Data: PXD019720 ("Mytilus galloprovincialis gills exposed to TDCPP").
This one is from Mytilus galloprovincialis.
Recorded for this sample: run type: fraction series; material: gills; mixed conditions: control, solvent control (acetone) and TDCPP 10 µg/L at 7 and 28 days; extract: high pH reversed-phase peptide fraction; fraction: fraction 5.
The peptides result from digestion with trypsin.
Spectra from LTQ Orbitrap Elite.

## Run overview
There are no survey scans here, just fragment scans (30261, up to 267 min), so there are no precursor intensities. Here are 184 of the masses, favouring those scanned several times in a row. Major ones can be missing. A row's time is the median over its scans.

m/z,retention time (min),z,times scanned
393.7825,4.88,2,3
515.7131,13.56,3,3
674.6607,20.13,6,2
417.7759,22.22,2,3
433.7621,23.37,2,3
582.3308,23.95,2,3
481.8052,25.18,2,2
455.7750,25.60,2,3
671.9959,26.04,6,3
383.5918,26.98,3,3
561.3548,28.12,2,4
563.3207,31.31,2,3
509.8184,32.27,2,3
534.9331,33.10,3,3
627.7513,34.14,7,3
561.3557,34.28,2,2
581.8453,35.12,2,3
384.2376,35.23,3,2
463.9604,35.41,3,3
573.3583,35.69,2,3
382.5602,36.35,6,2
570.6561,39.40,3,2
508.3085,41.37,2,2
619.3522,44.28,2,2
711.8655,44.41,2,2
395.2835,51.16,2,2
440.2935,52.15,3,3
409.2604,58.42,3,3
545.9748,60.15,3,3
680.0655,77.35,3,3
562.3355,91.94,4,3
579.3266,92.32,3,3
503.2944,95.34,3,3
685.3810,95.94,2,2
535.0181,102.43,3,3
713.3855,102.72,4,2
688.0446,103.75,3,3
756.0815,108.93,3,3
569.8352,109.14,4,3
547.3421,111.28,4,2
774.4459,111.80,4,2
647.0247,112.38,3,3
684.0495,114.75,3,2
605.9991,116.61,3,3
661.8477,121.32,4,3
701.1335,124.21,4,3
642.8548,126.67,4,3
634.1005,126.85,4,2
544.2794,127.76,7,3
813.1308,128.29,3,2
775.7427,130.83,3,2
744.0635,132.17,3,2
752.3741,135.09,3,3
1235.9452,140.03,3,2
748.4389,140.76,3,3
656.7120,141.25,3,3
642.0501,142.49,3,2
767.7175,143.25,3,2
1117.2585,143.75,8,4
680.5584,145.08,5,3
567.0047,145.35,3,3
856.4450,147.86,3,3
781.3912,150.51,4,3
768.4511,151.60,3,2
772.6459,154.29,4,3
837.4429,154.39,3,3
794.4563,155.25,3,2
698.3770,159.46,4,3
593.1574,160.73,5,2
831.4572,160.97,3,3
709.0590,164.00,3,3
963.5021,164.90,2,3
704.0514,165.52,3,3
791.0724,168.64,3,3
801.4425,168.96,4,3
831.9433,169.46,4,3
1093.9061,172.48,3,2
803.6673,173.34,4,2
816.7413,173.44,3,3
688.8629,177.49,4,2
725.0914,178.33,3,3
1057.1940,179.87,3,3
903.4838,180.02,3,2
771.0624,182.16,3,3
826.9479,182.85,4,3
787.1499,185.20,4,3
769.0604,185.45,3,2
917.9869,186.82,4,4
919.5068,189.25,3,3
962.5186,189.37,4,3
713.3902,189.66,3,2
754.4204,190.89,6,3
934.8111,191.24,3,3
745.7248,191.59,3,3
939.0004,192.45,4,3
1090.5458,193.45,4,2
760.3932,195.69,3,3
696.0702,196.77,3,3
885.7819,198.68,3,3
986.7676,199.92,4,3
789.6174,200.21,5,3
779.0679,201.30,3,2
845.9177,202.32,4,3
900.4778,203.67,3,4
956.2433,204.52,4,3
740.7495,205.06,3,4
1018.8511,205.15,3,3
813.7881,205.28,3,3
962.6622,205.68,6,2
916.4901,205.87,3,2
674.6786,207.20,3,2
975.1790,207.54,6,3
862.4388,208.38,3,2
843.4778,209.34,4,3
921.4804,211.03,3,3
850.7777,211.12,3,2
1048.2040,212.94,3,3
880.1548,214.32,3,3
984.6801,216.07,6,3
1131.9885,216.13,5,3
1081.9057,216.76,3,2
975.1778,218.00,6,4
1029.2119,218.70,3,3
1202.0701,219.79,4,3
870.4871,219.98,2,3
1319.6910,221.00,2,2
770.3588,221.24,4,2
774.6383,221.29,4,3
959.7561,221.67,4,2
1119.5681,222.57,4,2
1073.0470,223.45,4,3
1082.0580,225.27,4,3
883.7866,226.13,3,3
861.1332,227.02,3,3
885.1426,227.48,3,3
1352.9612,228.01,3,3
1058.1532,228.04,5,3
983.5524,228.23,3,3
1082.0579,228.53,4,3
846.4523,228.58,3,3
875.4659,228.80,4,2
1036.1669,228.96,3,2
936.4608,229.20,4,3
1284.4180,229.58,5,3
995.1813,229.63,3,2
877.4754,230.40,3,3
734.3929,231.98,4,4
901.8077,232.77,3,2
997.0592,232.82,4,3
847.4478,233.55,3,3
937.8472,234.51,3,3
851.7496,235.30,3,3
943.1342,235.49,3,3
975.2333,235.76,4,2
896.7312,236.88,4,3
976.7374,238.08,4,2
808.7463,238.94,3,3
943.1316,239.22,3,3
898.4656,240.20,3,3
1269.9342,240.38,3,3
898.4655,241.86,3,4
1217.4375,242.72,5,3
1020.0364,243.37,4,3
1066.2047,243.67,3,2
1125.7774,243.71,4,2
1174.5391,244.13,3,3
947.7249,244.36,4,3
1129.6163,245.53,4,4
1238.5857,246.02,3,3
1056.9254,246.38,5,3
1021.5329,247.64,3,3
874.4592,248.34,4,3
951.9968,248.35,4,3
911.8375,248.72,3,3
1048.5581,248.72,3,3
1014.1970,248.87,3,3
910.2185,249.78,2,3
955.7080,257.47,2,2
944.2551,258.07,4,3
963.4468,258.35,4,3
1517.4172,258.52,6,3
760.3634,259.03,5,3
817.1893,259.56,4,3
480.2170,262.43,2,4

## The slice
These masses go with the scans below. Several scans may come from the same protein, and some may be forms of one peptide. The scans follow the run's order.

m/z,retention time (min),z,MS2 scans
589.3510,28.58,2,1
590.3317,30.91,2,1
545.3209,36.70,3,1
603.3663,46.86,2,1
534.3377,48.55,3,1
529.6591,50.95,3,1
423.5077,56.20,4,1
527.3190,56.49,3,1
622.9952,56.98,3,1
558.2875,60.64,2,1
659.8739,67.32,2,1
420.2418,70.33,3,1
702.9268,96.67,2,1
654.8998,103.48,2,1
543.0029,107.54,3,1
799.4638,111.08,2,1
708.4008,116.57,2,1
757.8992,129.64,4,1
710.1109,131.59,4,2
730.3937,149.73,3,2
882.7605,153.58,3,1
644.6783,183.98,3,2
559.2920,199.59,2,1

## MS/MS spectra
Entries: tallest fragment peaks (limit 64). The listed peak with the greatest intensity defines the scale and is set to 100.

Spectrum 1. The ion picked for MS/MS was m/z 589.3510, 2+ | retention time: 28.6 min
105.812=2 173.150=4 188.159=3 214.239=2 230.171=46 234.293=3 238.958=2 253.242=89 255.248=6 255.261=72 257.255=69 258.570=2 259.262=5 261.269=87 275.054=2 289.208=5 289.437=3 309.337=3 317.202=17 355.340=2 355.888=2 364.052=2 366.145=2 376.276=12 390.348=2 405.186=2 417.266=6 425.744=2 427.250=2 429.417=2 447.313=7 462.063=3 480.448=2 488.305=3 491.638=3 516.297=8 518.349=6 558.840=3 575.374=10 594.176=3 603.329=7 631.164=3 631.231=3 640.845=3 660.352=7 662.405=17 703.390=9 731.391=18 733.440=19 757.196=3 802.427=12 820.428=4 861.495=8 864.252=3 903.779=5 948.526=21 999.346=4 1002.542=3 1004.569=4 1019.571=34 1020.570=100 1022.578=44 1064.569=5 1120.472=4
Possible sequences:
1. (tmt)-SQASGAAK(tmt) | very high
Ion assignments:
m/z 230.17: intact tag
m/z 733.44: y6
m/z 731.39: b6
m/z 662.41: y5
m/z 317.20: b1
m/z 802.43: b7
m/z 376.28: y1
m/z 575.37: y4
m/z 703.39: a6
m/z 861.50: y7
m/z 516.30: b3
m/z 603.33: b4
m/z 660.35: b5
m/z 447.31: y2
m/z 518.35: y3
m/z 417.27: a2
m/z 289.21: a1
m/z 488.31: a3
m/z 427.25: b2-H2O

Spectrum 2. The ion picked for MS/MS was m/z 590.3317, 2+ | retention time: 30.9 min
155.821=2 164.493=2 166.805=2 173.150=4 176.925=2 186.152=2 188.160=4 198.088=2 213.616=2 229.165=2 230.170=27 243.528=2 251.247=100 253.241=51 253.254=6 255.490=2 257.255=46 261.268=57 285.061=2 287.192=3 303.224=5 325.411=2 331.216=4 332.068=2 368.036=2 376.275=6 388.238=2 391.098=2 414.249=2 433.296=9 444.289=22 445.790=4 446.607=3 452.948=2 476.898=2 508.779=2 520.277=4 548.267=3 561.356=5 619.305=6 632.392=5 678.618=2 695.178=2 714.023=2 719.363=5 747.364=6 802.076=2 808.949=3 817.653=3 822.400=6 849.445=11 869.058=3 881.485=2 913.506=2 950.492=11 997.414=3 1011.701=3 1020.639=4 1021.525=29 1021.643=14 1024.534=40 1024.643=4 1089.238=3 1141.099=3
Possible sequences:
1. (tmt)-TGC(cam)AQGK(tmt) | high
Ion assignments:
m/z 230.17: intact tag
m/z 849.45: y6
m/z 433.30: y2
m/z 619.31: b4
m/z 747.36: b5
m/z 376.28: y1
m/z 632.39: y4
m/z 561.36: y3
m/z 303.22: a1
m/z 520.28: a3
m/z 331.22: b1
m/z 548.27: b3
m/z 388.24: b2

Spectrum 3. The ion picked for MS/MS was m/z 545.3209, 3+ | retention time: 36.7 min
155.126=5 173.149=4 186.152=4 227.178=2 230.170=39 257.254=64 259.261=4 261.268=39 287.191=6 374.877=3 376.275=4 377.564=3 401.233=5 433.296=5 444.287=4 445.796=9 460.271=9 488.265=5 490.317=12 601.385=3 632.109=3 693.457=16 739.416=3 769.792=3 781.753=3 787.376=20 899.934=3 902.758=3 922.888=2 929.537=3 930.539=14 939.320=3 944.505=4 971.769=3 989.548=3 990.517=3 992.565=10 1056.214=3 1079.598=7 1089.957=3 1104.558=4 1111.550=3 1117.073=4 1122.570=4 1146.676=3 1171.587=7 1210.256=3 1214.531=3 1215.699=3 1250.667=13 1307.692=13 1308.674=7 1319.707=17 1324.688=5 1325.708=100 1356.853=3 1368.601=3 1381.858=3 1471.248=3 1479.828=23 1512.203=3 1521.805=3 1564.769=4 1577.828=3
Possible sequences:
1. (tmt)-GNSPSDK(tmt)GGK(tmt) | high
Ion assignments:
m/z 230.17: intact tag
m/z 787.38: b6
m/z 490.32: y3
m/z 460.27: a3
m/z 287.19: b1
m/z 433.30: y2
m/z 401.23: b2
m/z 488.27: b3
m/z 376.28: y1
m/z 1146.68: y7
m/z 1215.70: y8-H2O

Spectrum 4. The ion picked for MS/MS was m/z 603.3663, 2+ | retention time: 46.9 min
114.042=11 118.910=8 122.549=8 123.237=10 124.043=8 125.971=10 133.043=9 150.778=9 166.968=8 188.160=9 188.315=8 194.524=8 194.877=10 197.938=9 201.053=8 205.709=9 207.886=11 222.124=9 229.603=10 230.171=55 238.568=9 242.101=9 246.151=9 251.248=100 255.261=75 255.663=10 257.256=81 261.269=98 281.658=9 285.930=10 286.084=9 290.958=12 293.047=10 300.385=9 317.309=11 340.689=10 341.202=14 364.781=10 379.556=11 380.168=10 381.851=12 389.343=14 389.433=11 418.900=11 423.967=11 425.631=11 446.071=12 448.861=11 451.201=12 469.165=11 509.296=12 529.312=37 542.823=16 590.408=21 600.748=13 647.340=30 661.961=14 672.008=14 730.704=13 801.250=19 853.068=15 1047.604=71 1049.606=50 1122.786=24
Possible sequences: no peptide assigned

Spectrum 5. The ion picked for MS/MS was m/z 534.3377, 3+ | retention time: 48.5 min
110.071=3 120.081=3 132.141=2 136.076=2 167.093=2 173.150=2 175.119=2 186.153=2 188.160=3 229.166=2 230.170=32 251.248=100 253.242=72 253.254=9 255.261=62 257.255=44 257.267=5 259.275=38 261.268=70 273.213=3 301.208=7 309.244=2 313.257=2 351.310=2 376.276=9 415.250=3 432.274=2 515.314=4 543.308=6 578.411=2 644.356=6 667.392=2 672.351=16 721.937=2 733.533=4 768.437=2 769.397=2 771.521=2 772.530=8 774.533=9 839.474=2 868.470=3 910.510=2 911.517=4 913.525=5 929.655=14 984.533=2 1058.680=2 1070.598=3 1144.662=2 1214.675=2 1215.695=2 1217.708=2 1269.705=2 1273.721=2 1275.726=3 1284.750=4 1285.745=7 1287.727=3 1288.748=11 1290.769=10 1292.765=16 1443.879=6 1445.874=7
Possible sequences:
1. (tmt)-ANQEPVK(tmt)K(tmt) | high
Ion assignments:
m/z 230.17: intact tag
m/z 672.35: b4
m/z 929.66: y4
m/z 376.28: y1
m/z 301.21: b1
m/z 543.31: b3
m/z 644.36: a4
m/z 515.31: a3
m/z 733.53: y2
m/z 415.25: b2
m/z 273.21: a1
m/z 868.47: b6
m/z 769.40: b5

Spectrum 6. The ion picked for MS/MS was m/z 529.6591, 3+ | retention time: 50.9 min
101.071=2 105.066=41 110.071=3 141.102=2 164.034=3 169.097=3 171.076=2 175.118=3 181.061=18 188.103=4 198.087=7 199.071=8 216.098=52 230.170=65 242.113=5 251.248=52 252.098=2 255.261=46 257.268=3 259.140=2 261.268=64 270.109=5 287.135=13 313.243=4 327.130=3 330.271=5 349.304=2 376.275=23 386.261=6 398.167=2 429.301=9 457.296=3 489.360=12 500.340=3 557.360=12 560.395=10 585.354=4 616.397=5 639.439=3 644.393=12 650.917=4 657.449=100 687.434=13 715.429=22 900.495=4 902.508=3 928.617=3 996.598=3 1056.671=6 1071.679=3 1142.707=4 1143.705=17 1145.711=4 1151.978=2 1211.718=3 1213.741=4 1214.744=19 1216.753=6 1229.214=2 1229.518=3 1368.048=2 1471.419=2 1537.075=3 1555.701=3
Possible sequences:
1. SQASGAAK(tmt)PAIK(tmt) | very high
Ion assignments:
m/z 657.45: y4
m/z 230.17: intact tag
m/z 216.10: b2
m/z 376.28: y1
m/z 287.14: b3
m/z 557.36: int GAAK(tmt)
m/z 489.36: y2
m/z 560.40: y3
m/z 199.07: b2-NH3
m/z 198.09: b2-H2O
m/z 270.11: b3-NH3
m/z 650.92: y9++
m/z 188.10: a2
m/z 639.44: y4-H2O
m/z 500.34: int AAK(tmt)
m/z 101.07: Imm-Q
m/z 259.14: a3

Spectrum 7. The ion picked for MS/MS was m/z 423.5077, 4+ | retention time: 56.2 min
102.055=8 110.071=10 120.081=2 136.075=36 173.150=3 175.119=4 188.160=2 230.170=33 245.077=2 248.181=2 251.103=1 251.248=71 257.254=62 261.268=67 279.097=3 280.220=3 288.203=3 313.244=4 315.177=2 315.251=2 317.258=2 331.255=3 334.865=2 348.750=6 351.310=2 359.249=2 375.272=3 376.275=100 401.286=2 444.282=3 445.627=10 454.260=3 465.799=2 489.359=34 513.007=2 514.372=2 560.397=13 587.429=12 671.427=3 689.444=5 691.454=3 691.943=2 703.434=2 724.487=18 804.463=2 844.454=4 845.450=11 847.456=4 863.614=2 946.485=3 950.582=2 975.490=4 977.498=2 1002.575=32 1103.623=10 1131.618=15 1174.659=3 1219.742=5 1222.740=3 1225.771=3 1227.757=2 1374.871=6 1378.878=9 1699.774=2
Possible sequences:
1. (tmt)-K(tmt)HYDEAIK(tmt) | very high
Ion assignments:
m/z 376.28: y1
m/z 136.08: Imm-Y
m/z 489.36: y2
m/z 230.17: intact tag
m/z 1002.58: b4
m/z 724.49: b2
m/z 1131.62: b5
m/z 560.40: y3
m/z 587.43: b1
m/z 110.07: Imm-H
m/z 1103.62: a5
m/z 102.06: Imm-E
m/z 689.44: y4
m/z 671.43: y4-H2O
m/z 279.10: int YD
m/z 444.28: b3++
m/z 359.25: y1-NH3
m/z 804.46: y5
m/z 245.08: int DE
m/z 334.87: b4+++
m/z 251.10: int YD-CO

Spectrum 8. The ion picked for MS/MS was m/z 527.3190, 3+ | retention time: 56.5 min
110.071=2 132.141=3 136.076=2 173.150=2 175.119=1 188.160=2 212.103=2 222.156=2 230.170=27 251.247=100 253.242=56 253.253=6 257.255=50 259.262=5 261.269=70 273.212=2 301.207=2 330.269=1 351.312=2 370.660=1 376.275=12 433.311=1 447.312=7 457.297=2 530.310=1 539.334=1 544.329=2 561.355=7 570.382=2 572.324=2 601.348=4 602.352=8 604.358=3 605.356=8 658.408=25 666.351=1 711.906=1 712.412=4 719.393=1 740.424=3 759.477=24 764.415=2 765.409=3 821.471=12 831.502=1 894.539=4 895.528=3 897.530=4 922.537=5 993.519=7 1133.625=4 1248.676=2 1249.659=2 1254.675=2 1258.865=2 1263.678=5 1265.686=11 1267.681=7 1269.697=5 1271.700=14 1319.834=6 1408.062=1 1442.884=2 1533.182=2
Possible sequences:
1. (tmt)-K(tmt)GDYPNAK(tmt) | very high
Ion assignments:
m/z 230.17: intact tag
m/z 658.41: y4
m/z 759.48: b3
m/z 821.47: y5
m/z 376.28: y1
m/z 561.36: y3
m/z 447.31: y2
m/z 993.52: y7
m/z 922.54: b4
m/z 894.54: a4
m/z 1133.63: b6
m/z 136.08: Imm-Y
m/z 544.33: y3-NH3

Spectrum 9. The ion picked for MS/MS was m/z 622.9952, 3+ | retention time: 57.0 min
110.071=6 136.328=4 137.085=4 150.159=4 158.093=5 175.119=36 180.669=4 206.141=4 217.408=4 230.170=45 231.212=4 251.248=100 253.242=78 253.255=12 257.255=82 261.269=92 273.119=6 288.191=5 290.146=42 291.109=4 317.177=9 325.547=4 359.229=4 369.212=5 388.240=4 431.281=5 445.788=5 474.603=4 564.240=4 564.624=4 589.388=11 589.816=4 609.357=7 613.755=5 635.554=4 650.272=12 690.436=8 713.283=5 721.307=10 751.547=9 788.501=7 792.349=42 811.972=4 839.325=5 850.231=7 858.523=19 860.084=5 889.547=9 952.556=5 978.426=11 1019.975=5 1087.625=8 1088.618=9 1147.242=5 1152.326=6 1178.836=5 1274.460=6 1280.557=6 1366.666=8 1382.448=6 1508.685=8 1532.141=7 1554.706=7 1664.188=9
Possible sequences:
1. (tmt)-K(tmt)SNTWAASGTDDR | very high
Ion assignments:
m/z 230.17: intact tag
m/z 290.15: y2
m/z 792.35: y8
m/z 175.12: y1
m/z 650.27: y6
m/z 978.43: y9
m/z 721.31: y7
m/z 889.55: b4
m/z 788.50: b3
m/z 609.36: b7++
m/z 273.12: y2-NH3
m/z 1280.56: y12
m/z 158.09: y1-NH3

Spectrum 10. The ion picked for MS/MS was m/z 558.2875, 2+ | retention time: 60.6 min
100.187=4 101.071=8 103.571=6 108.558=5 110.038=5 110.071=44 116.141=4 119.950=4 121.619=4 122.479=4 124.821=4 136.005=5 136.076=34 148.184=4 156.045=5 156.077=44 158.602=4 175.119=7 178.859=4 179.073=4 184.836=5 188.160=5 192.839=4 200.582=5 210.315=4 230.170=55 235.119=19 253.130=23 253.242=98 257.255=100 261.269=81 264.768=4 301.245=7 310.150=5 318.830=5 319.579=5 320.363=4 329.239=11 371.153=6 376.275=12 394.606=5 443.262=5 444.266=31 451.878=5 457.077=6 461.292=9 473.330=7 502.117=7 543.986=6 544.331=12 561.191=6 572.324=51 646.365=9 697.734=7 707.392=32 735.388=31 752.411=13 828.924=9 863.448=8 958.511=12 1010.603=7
Possible sequences:
1. (tmt)-VDQYQPH | high
Ion assignments:
m/z 230.17: intact tag
m/z 572.32: b3
m/z 110.07: Imm-H
m/z 156.08: y1
m/z 136.08: Imm-Y
m/z 707.39: a4
m/z 735.39: b4
m/z 444.27: b2
m/z 253.13: y2
m/z 235.12: y2-H2O
m/z 544.33: a3
m/z 329.24: b1
m/z 101.07: Imm-Q
m/z 863.45: b5
m/z 301.25: a1

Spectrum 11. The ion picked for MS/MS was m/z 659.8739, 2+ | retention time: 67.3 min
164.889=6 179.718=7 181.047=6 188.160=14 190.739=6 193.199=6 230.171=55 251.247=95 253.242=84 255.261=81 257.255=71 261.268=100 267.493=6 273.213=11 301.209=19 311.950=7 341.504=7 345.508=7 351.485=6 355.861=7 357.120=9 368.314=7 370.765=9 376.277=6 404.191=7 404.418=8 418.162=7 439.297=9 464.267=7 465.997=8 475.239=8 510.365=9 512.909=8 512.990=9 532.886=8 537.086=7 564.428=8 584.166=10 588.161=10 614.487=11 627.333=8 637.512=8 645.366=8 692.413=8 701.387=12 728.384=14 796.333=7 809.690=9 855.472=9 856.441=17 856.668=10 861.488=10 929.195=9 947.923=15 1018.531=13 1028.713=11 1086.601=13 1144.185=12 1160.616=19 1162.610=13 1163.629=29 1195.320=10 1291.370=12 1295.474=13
Possible sequences:
1. (tmt)-AYYTQSK(tmt) | high
Ion assignments:
m/z 230.17: intact tag
m/z 301.21: b1
m/z 856.44: b5
m/z 728.38: b4
m/z 1018.53: y6
m/z 273.21: a1
m/z 855.47: y5
m/z 627.33: b3
m/z 692.41: y4
m/z 464.27: b2
m/z 376.28: y1

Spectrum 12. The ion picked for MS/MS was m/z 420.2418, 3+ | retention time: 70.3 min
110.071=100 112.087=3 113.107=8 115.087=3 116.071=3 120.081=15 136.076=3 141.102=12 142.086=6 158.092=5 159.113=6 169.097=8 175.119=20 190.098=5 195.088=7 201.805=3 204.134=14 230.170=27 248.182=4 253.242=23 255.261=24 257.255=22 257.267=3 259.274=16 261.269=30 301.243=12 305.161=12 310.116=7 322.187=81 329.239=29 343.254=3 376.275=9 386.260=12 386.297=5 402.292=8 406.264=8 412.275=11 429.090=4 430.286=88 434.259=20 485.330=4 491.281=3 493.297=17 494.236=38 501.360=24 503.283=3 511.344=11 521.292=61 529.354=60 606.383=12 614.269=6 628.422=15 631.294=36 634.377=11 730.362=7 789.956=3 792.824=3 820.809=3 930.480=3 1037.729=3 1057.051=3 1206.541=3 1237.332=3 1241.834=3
Possible sequences:
1. (tmt)-VTVVHGDFR | very high
Ion assignments:
m/z 110.07: Imm-H
m/z 430.29: b2
m/z 322.19: y2
m/z 529.35: b3
m/z 494.24: y4
m/z 631.29: y5
m/z 329.24: b1
m/z 230.17: intact tag
m/z 501.36: a3
m/z 175.12: y1
m/z 628.42: b4
m/z 120.08: Imm-F
m/z 305.16: y2-NH3
m/z 301.24: a1
m/z 412.28: b2-H2O
m/z 511.34: b3-H2O
m/z 402.29: a2
m/z 730.36: y6
m/z 195.09: int HG
m/z 310.12: int HGD
m/z 614.27: y5-NH3
m/z 158.09: y1-NH3
m/z 112.09: Imm-R-NH3
m/z 930.48: y8

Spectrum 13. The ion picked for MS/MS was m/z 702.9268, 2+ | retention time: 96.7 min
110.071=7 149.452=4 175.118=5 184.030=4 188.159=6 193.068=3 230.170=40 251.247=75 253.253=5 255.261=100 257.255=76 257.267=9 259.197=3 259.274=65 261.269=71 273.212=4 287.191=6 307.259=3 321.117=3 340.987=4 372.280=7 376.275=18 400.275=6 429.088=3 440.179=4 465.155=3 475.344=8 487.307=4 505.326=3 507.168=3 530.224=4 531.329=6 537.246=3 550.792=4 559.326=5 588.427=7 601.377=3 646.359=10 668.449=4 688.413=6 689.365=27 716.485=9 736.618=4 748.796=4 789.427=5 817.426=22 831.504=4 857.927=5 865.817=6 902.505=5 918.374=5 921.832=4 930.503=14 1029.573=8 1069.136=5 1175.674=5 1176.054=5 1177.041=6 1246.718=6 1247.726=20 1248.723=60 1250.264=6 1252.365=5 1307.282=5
Possible sequences:
1. (tmt)-GLSSDQIVK(tmt) | very high
Ion assignments:
m/z 230.17: intact tag
m/z 689.37: b5
m/z 817.43: b6
m/z 376.28: y1
m/z 930.50: b7
m/z 716.49: y4
m/z 475.34: y2
m/z 1029.57: b8
m/z 372.28: a2
m/z 588.43: y3
m/z 400.28: b2
m/z 287.19: b1
m/z 789.43: a6
m/z 487.31: b3
m/z 831.50: y5
m/z 259.20: a1

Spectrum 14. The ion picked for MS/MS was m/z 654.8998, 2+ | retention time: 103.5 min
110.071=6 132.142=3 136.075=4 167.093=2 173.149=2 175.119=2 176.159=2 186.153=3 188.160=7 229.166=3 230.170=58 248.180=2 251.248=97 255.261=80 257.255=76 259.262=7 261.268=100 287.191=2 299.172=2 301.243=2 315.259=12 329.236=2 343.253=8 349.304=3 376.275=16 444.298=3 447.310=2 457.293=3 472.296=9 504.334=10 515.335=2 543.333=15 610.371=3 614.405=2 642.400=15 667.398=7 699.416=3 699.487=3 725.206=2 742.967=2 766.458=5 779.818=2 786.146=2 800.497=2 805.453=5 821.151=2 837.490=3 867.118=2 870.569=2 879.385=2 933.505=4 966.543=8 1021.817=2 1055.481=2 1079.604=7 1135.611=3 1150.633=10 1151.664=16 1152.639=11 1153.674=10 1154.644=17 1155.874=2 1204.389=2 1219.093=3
Possible sequences:
1. (tmt)-IEAVYQK(tmt) | very high
Ion assignments:
m/z 230.17: intact tag
m/z 376.28: y1
m/z 642.40: b4
m/z 543.33: b3
m/z 315.26: a1
m/z 504.33: y2
m/z 472.30: b2
m/z 343.25: b1
m/z 966.54: y6
m/z 667.40: y3
m/z 766.46: y4
m/z 136.08: Imm-Y
m/z 444.30: a2
m/z 515.34: a3
m/z 614.41: a4

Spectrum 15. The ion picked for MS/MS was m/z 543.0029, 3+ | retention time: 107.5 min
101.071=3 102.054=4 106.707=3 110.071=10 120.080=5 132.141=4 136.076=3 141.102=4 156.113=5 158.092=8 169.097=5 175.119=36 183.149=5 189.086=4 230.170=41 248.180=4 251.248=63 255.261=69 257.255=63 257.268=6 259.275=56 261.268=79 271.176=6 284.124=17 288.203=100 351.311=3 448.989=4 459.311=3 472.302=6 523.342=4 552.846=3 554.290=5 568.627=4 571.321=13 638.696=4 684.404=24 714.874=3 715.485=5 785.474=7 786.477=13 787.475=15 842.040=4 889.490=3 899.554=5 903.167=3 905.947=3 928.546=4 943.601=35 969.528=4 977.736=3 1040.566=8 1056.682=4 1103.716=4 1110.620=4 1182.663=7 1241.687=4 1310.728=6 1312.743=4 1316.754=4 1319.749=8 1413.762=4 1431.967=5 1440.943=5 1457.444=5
Possible sequences:
1. (tmt)-K(tmt)AGLDIPADIR | very high
Ion assignments:
m/z 288.20: y2
m/z 230.17: intact tag
m/z 175.12: y1
m/z 943.60: b5
m/z 684.40: y6
m/z 284.12: int PAD
m/z 571.32: y5
m/z 1040.57: y10
m/z 158.09: y1-NH3
m/z 472.30: b5++
m/z 271.18: y2-NH3
m/z 715.49: b3
m/z 554.29: y5-NH3
m/z 1056.68: b6
m/z 969.53: y9

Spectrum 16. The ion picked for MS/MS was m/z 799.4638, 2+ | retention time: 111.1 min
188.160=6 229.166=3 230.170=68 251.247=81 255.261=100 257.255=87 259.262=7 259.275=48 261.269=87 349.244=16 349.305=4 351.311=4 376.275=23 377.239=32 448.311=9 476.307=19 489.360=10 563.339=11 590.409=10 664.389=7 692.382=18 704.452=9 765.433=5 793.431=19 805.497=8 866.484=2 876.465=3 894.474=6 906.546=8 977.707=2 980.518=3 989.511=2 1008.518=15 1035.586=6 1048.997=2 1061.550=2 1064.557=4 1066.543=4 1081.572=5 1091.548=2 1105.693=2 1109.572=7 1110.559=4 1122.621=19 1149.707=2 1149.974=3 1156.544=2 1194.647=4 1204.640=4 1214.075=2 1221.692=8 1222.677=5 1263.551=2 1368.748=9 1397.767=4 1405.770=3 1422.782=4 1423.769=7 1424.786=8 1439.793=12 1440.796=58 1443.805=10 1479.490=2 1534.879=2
Possible sequences:
1. (tmt)-FVSETTNTLK(tmt) | very high
Ion assignments:
m/z 230.17: intact tag
m/z 377.24: b1
m/z 376.28: y1
m/z 476.31: b2
m/z 1122.62: y8
m/z 793.43: b5
m/z 692.38: b4
m/z 349.24: a1
m/z 1008.52: b7
m/z 563.34: b3
m/z 590.41: y3
m/z 489.36: y2
m/z 448.31: a2
m/z 704.45: y4
m/z 906.55: y6
m/z 805.50: y5
m/z 1221.69: y9
m/z 1109.57: b8
m/z 664.39: a4
m/z 894.47: b6
m/z 1035.59: y7
m/z 1081.57: a8
m/z 765.43: a5
m/z 1204.64: b9-H2O
m/z 876.47: b6-H2O
m/z 1091.55: b8-H2O
m/z 866.48: a6

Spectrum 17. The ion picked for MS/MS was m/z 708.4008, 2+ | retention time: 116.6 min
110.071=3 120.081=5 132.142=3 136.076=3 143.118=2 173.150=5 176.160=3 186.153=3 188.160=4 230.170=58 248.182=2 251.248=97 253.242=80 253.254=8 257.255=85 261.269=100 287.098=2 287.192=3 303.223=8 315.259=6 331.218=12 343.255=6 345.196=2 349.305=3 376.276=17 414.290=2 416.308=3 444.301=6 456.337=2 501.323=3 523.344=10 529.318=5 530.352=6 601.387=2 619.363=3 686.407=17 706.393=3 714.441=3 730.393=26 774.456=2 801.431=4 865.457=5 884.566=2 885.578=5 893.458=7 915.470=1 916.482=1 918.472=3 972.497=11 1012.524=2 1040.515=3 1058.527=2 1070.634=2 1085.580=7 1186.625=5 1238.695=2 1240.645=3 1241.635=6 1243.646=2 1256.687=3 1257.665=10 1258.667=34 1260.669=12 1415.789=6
Possible sequences:
1. (tmt)-TLGNDYFK(tmt) | very high
Ion assignments:
m/z 230.17: intact tag
m/z 730.39: b5
m/z 376.28: y1
m/z 686.41: y3
m/z 331.22: b1
m/z 972.50: y6
m/z 523.34: y2
m/z 303.22: a1
m/z 893.46: b6
m/z 1085.58: y7
m/z 1415.79: parent
m/z 444.30: b2
m/z 120.08: Imm-F
m/z 865.46: a6
m/z 801.43: y4
m/z 501.32: b3
m/z 416.31: a2
m/z 1040.52: b7
m/z 136.08: Imm-Y
m/z 1012.52: a7
m/z 915.47: y5

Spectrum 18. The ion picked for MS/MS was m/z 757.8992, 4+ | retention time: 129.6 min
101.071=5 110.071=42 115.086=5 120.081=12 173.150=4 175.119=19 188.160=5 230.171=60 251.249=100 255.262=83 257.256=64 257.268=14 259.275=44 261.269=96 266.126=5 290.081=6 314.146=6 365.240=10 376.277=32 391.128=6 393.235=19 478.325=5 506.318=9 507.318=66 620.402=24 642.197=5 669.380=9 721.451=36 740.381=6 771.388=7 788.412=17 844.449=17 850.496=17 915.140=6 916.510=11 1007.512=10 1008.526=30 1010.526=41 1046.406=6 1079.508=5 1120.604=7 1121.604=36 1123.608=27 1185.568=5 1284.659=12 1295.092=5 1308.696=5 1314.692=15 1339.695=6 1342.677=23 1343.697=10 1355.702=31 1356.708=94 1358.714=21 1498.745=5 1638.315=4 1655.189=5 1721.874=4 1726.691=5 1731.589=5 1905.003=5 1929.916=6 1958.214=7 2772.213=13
Possible sequences:
1. (tmt)-GTERDPPNFVHQNAILC(cam)ETIMK(tmt) | very high
Ion assignments:
m/z 507.32: y2
m/z 230.17: intact tag
m/z 110.07: Imm-H
m/z 1010.53: y6
m/z 721.45: y4
m/z 376.28: y1
m/z 1123.61: y7
m/z 620.40: y3
m/z 788.41: b5
m/z 850.50: y5
m/z 120.08: Imm-F
m/z 771.39: b5-NH3
m/z 391.13: int C(cam)ET
m/z 314.15: int QNA
m/z 740.38: b11++
m/z 101.07: Imm-Q
m/z 1721.87: b13

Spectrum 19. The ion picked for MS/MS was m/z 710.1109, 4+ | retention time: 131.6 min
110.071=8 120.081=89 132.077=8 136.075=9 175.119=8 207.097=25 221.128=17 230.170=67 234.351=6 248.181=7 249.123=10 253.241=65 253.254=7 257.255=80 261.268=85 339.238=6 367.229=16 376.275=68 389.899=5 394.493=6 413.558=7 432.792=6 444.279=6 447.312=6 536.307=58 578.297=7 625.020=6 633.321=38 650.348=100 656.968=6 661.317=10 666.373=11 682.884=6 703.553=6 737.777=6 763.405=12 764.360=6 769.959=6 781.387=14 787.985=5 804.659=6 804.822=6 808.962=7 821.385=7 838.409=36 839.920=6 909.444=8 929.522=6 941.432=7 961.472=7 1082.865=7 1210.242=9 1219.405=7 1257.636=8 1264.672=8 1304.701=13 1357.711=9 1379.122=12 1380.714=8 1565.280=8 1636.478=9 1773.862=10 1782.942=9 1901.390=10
Possible sequences:
1. (tmt)-HYK(tmt)DDLTFTFSDAGMNC(cam)K(tmt) | very high
Ion assignments:
m/z 650.35: y3
m/z 120.08: Imm-F
m/z 376.28: y1
m/z 230.17: intact tag
m/z 536.31: y2
m/z 633.32: y3-NH3
m/z 838.41: y5
m/z 221.13: int TF-CO
m/z 367.23: b1
m/z 781.39: y4
m/z 666.37: b7++
m/z 249.12: int TF
m/z 136.08: Imm-Y
m/z 110.07: Imm-H
m/z 909.44: y6
m/z 821.39: b17+++
m/z 764.36: y4-NH3
m/z 339.24: a1
m/z 444.28: b3++

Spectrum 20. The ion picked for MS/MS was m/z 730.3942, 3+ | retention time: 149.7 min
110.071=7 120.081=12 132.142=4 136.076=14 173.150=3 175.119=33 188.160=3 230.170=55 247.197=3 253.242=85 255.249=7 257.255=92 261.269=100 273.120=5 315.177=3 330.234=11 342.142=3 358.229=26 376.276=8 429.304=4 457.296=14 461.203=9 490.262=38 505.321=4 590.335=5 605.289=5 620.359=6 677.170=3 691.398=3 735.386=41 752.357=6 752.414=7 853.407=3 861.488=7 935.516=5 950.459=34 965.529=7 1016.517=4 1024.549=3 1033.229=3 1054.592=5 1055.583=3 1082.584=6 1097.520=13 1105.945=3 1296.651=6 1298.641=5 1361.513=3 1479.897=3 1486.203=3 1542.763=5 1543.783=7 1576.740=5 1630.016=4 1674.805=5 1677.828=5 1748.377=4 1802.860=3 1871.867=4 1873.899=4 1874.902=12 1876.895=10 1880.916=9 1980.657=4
Possible sequences:
1. (tmt)-QVYDK(tmt)FPTFDLSDR | very high
Ion assignments:
m/z 230.17: intact tag
m/z 735.39: b4
m/z 490.26: y4
m/z 950.46: y8
m/z 175.12: y1
m/z 358.23: b1
m/z 136.08: Imm-Y
m/z 457.30: b2
m/z 1097.52: y9
m/z 120.08: Imm-F
m/z 330.23: a1
m/z 461.20: int PTFD
m/z 752.36: y6
m/z 620.36: b3
m/z 605.29: y5
m/z 273.12: y2-NH3
m/z 429.30: a2
m/z 853.41: y7

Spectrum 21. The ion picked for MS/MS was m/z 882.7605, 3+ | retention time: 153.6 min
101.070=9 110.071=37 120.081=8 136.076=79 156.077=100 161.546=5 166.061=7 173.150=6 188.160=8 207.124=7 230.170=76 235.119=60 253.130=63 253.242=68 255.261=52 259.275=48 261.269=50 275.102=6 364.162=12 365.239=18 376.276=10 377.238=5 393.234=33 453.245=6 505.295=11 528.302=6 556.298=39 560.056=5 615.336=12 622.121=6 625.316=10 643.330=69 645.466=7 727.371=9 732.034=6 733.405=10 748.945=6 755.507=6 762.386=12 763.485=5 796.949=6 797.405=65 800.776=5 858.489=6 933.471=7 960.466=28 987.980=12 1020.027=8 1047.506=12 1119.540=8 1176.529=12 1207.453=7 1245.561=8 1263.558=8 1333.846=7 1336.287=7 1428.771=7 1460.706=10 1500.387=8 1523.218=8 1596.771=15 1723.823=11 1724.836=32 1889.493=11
Possible sequences:
1. (tmt)-YYSPGYSESLLDRVDQYQPH | very high
Ion assignments:
m/z 156.08: y1
m/z 136.08: Imm-Y
m/z 230.17: intact tag
m/z 643.33: b3
m/z 797.41: b5
m/z 253.13: y2
m/z 235.12: y2-H2O
m/z 556.30: b2
m/z 110.07: Imm-H
m/z 393.23: b1
m/z 960.47: b6
m/z 365.24: a1
m/z 615.34: a3
m/z 364.16: y3-NH3
m/z 1047.51: b7
m/z 987.98: b15++
m/z 1176.53: b8
m/z 625.32: b3-H2O
m/z 101.07: Imm-Q
m/z 1245.56: b9-H2O
m/z 1263.56: b9
m/z 528.30: a2

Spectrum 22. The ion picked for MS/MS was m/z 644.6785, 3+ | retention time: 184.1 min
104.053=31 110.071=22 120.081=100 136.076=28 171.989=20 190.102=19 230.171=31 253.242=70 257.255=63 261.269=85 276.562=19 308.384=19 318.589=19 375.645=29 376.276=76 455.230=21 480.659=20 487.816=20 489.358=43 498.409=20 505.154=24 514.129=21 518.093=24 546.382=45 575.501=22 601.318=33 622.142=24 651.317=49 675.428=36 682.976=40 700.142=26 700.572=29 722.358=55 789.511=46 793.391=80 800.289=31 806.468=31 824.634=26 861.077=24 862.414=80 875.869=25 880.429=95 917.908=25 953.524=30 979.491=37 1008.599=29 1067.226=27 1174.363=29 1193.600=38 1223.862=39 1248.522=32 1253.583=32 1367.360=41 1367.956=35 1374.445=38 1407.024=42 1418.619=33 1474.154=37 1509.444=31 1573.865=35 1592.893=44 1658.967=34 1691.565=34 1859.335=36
Possible sequences:
1. (tmt)-YEEAASVFMEGLK(tmt) | very high
Ion assignments:
m/z 120.08: Imm-F
m/z 880.43: b6
m/z 862.41: b6-H2O
m/z 793.39: b5
m/z 376.28: y1
m/z 722.36: b4
m/z 651.32: b3
m/z 546.38: y3
m/z 489.36: y2
m/z 979.49: b7
m/z 675.43: y4
m/z 806.47: y5
m/z 104.05: Imm-M
m/z 230.17: intact tag
m/z 953.52: y6
m/z 136.08: Imm-Y

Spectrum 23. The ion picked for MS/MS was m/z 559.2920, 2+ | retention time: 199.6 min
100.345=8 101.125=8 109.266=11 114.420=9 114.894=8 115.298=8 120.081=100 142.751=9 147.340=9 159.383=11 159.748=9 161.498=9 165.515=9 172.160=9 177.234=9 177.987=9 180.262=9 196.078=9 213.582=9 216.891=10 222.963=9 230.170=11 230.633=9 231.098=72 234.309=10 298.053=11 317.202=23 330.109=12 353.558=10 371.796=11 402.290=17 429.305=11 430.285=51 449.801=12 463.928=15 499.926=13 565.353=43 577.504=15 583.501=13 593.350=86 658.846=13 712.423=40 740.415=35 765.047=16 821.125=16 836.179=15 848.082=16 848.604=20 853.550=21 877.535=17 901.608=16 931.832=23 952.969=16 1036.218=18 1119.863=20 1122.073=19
Possible sequences:
1. (tmt)-SLYFFPD | high
Ion assignments:
m/z 120.08: Imm-F
m/z 593.35: b3
m/z 231.10: y2
m/z 430.29: b2
m/z 565.35: a3
m/z 712.42: a4
m/z 740.42: b4
m/z 317.20: b1
m/z 402.29: a2
m/z 230.17: intact tag

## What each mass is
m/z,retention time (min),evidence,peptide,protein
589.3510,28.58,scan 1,(tmt)-SQASGAAK(tmt),Uncharacterized protein (A0A8B6C5U0)
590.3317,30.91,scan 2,(tmt)-TGC(cam)AQGK(tmt),Pyruvate dehydrogenase E1 component subunit alpha (A0A8B6BVX9)
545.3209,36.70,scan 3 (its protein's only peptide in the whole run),(tmt)-GNSPSDK(tmt)GGK(tmt),Uncharacterized protein (A0A8B6G5H2) (rests on one peptide)
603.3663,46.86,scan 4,unknown,-
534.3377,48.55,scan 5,(tmt)-ANQEPVK(tmt)K(tmt),Protein FAM183A (A0A8B6HMQ7)
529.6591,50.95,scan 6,SQASGAAK(tmt)PAIK(tmt),Uncharacterized protein (A0A8B6C5U0)
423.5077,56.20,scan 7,(tmt)-K(tmt)HYDEAIK(tmt),Stress-induced-phosphoprotein 1 (A0A8B6HJH3)
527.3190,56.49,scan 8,(tmt)-K(tmt)GDYPNAK(tmt),Stress-induced-phosphoprotein 1 (A0A8B6HJH3)
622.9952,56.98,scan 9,(tmt)-K(tmt)SNTWAASGTDDR,a variant or close relative of Uncharacterized protein (A0A8B6CFP2)
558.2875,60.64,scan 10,(tmt)-VDQYQPH,Sperm-associated antigen 6 (A0A8B6GL71)
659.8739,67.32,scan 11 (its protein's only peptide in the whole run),(tmt)-AYYTQSK(tmt),WW domain-containing oxidoreductase (A0A8B6H8S3) (rests on one peptide)
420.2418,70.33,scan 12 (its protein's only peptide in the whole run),(tmt)-VTVVHGDFR,Acyl-CoA dehydrogenase family member 10 (A0A8B6GBP5) (rests on one peptide)
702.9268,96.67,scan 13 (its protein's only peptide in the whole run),(tmt)-GLSSDQIVK(tmt),C1q domain-containing protein (A0A8B6EX07) (rests on one peptide)
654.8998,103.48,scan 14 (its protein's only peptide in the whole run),(tmt)-IEAVYQK(tmt),Rna-binding 15-like protein (A0A3L5TR60) (rests on one peptide)
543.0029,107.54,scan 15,(tmt)-K(tmt)AGLDIPADIR,Uncharacterized protein (A0A8B6CFP2)
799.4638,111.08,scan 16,(tmt)-FVSETTNTLK(tmt),Uncharacterized protein (A0A8B6EX90)
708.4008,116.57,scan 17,(tmt)-TLGNDYFK(tmt),Stress-induced-phosphoprotein 1 (A0A8B6HJH3)
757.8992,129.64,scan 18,(tmt)-GTERDPPNFVHQNAILC(cam)ETIMK(tmt),Protein FAM183A (A0A8B6HMQ7)
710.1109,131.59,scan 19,(tmt)-HYK(tmt)DDLTFTFSDAGMNC(cam)K(tmt),Uncharacterized protein (A0A8B6EX90)
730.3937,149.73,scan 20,(tmt)-QVYDK(tmt)FPTFDLSDR,Protein DEK (A0A8B6DCF7)
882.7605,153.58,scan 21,(tmt)-YYSPGYSESLLDRVDQYQPH,Sperm-associated antigen 6 (A0A8B6GL71)
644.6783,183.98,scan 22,(tmt)-YEEAASVFMEGLK(tmt),Stress-induced-phosphoprotein 1 (A0A8B6HJH3)
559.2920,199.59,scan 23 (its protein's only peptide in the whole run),(tmt)-SLYFFPD,Caspase 2 (A0A8B6BZ93) (rests on one peptide)

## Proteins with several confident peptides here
- Scans 1 and 6: 2 peptides of Uncharacterized protein (MGAL_10B086790, A0A8B6C5U0). These scans cover residues 174-185 of its 209 residues.
- Scans 5 and 18: 2 peptides of Protein FAM183A (MGAL_10B083064, A0A8B6HMQ7). These scans cover residues 8-29 and 77-84 of its 139 residues.
- Scans 7, 8, 17 and 22: 4 peptides of Stress-induced-phosphoprotein 1 (MGAL_10B006565, A0A8B6HJH3). These scans cover residues 93-105 and 382-405 of its 557 residues.
- Scans 9 and 15: 2 peptides of Uncharacterized protein (MGAL_10B058579, A0A8B6CFP2) or of its close relatives.
- Scans 10 and 21: 2 peptides of Sperm-associated antigen 6 (MGAL_10B072896, A0A8B6GL71). These scans cover residues 488-507 of its 507 residues.
- Scans 16 and 19: 2 peptides of Uncharacterized protein (MGAL_10B060991, A0A8B6EX90). These scans cover residues 70-79 and 88-105 of its 163 residues.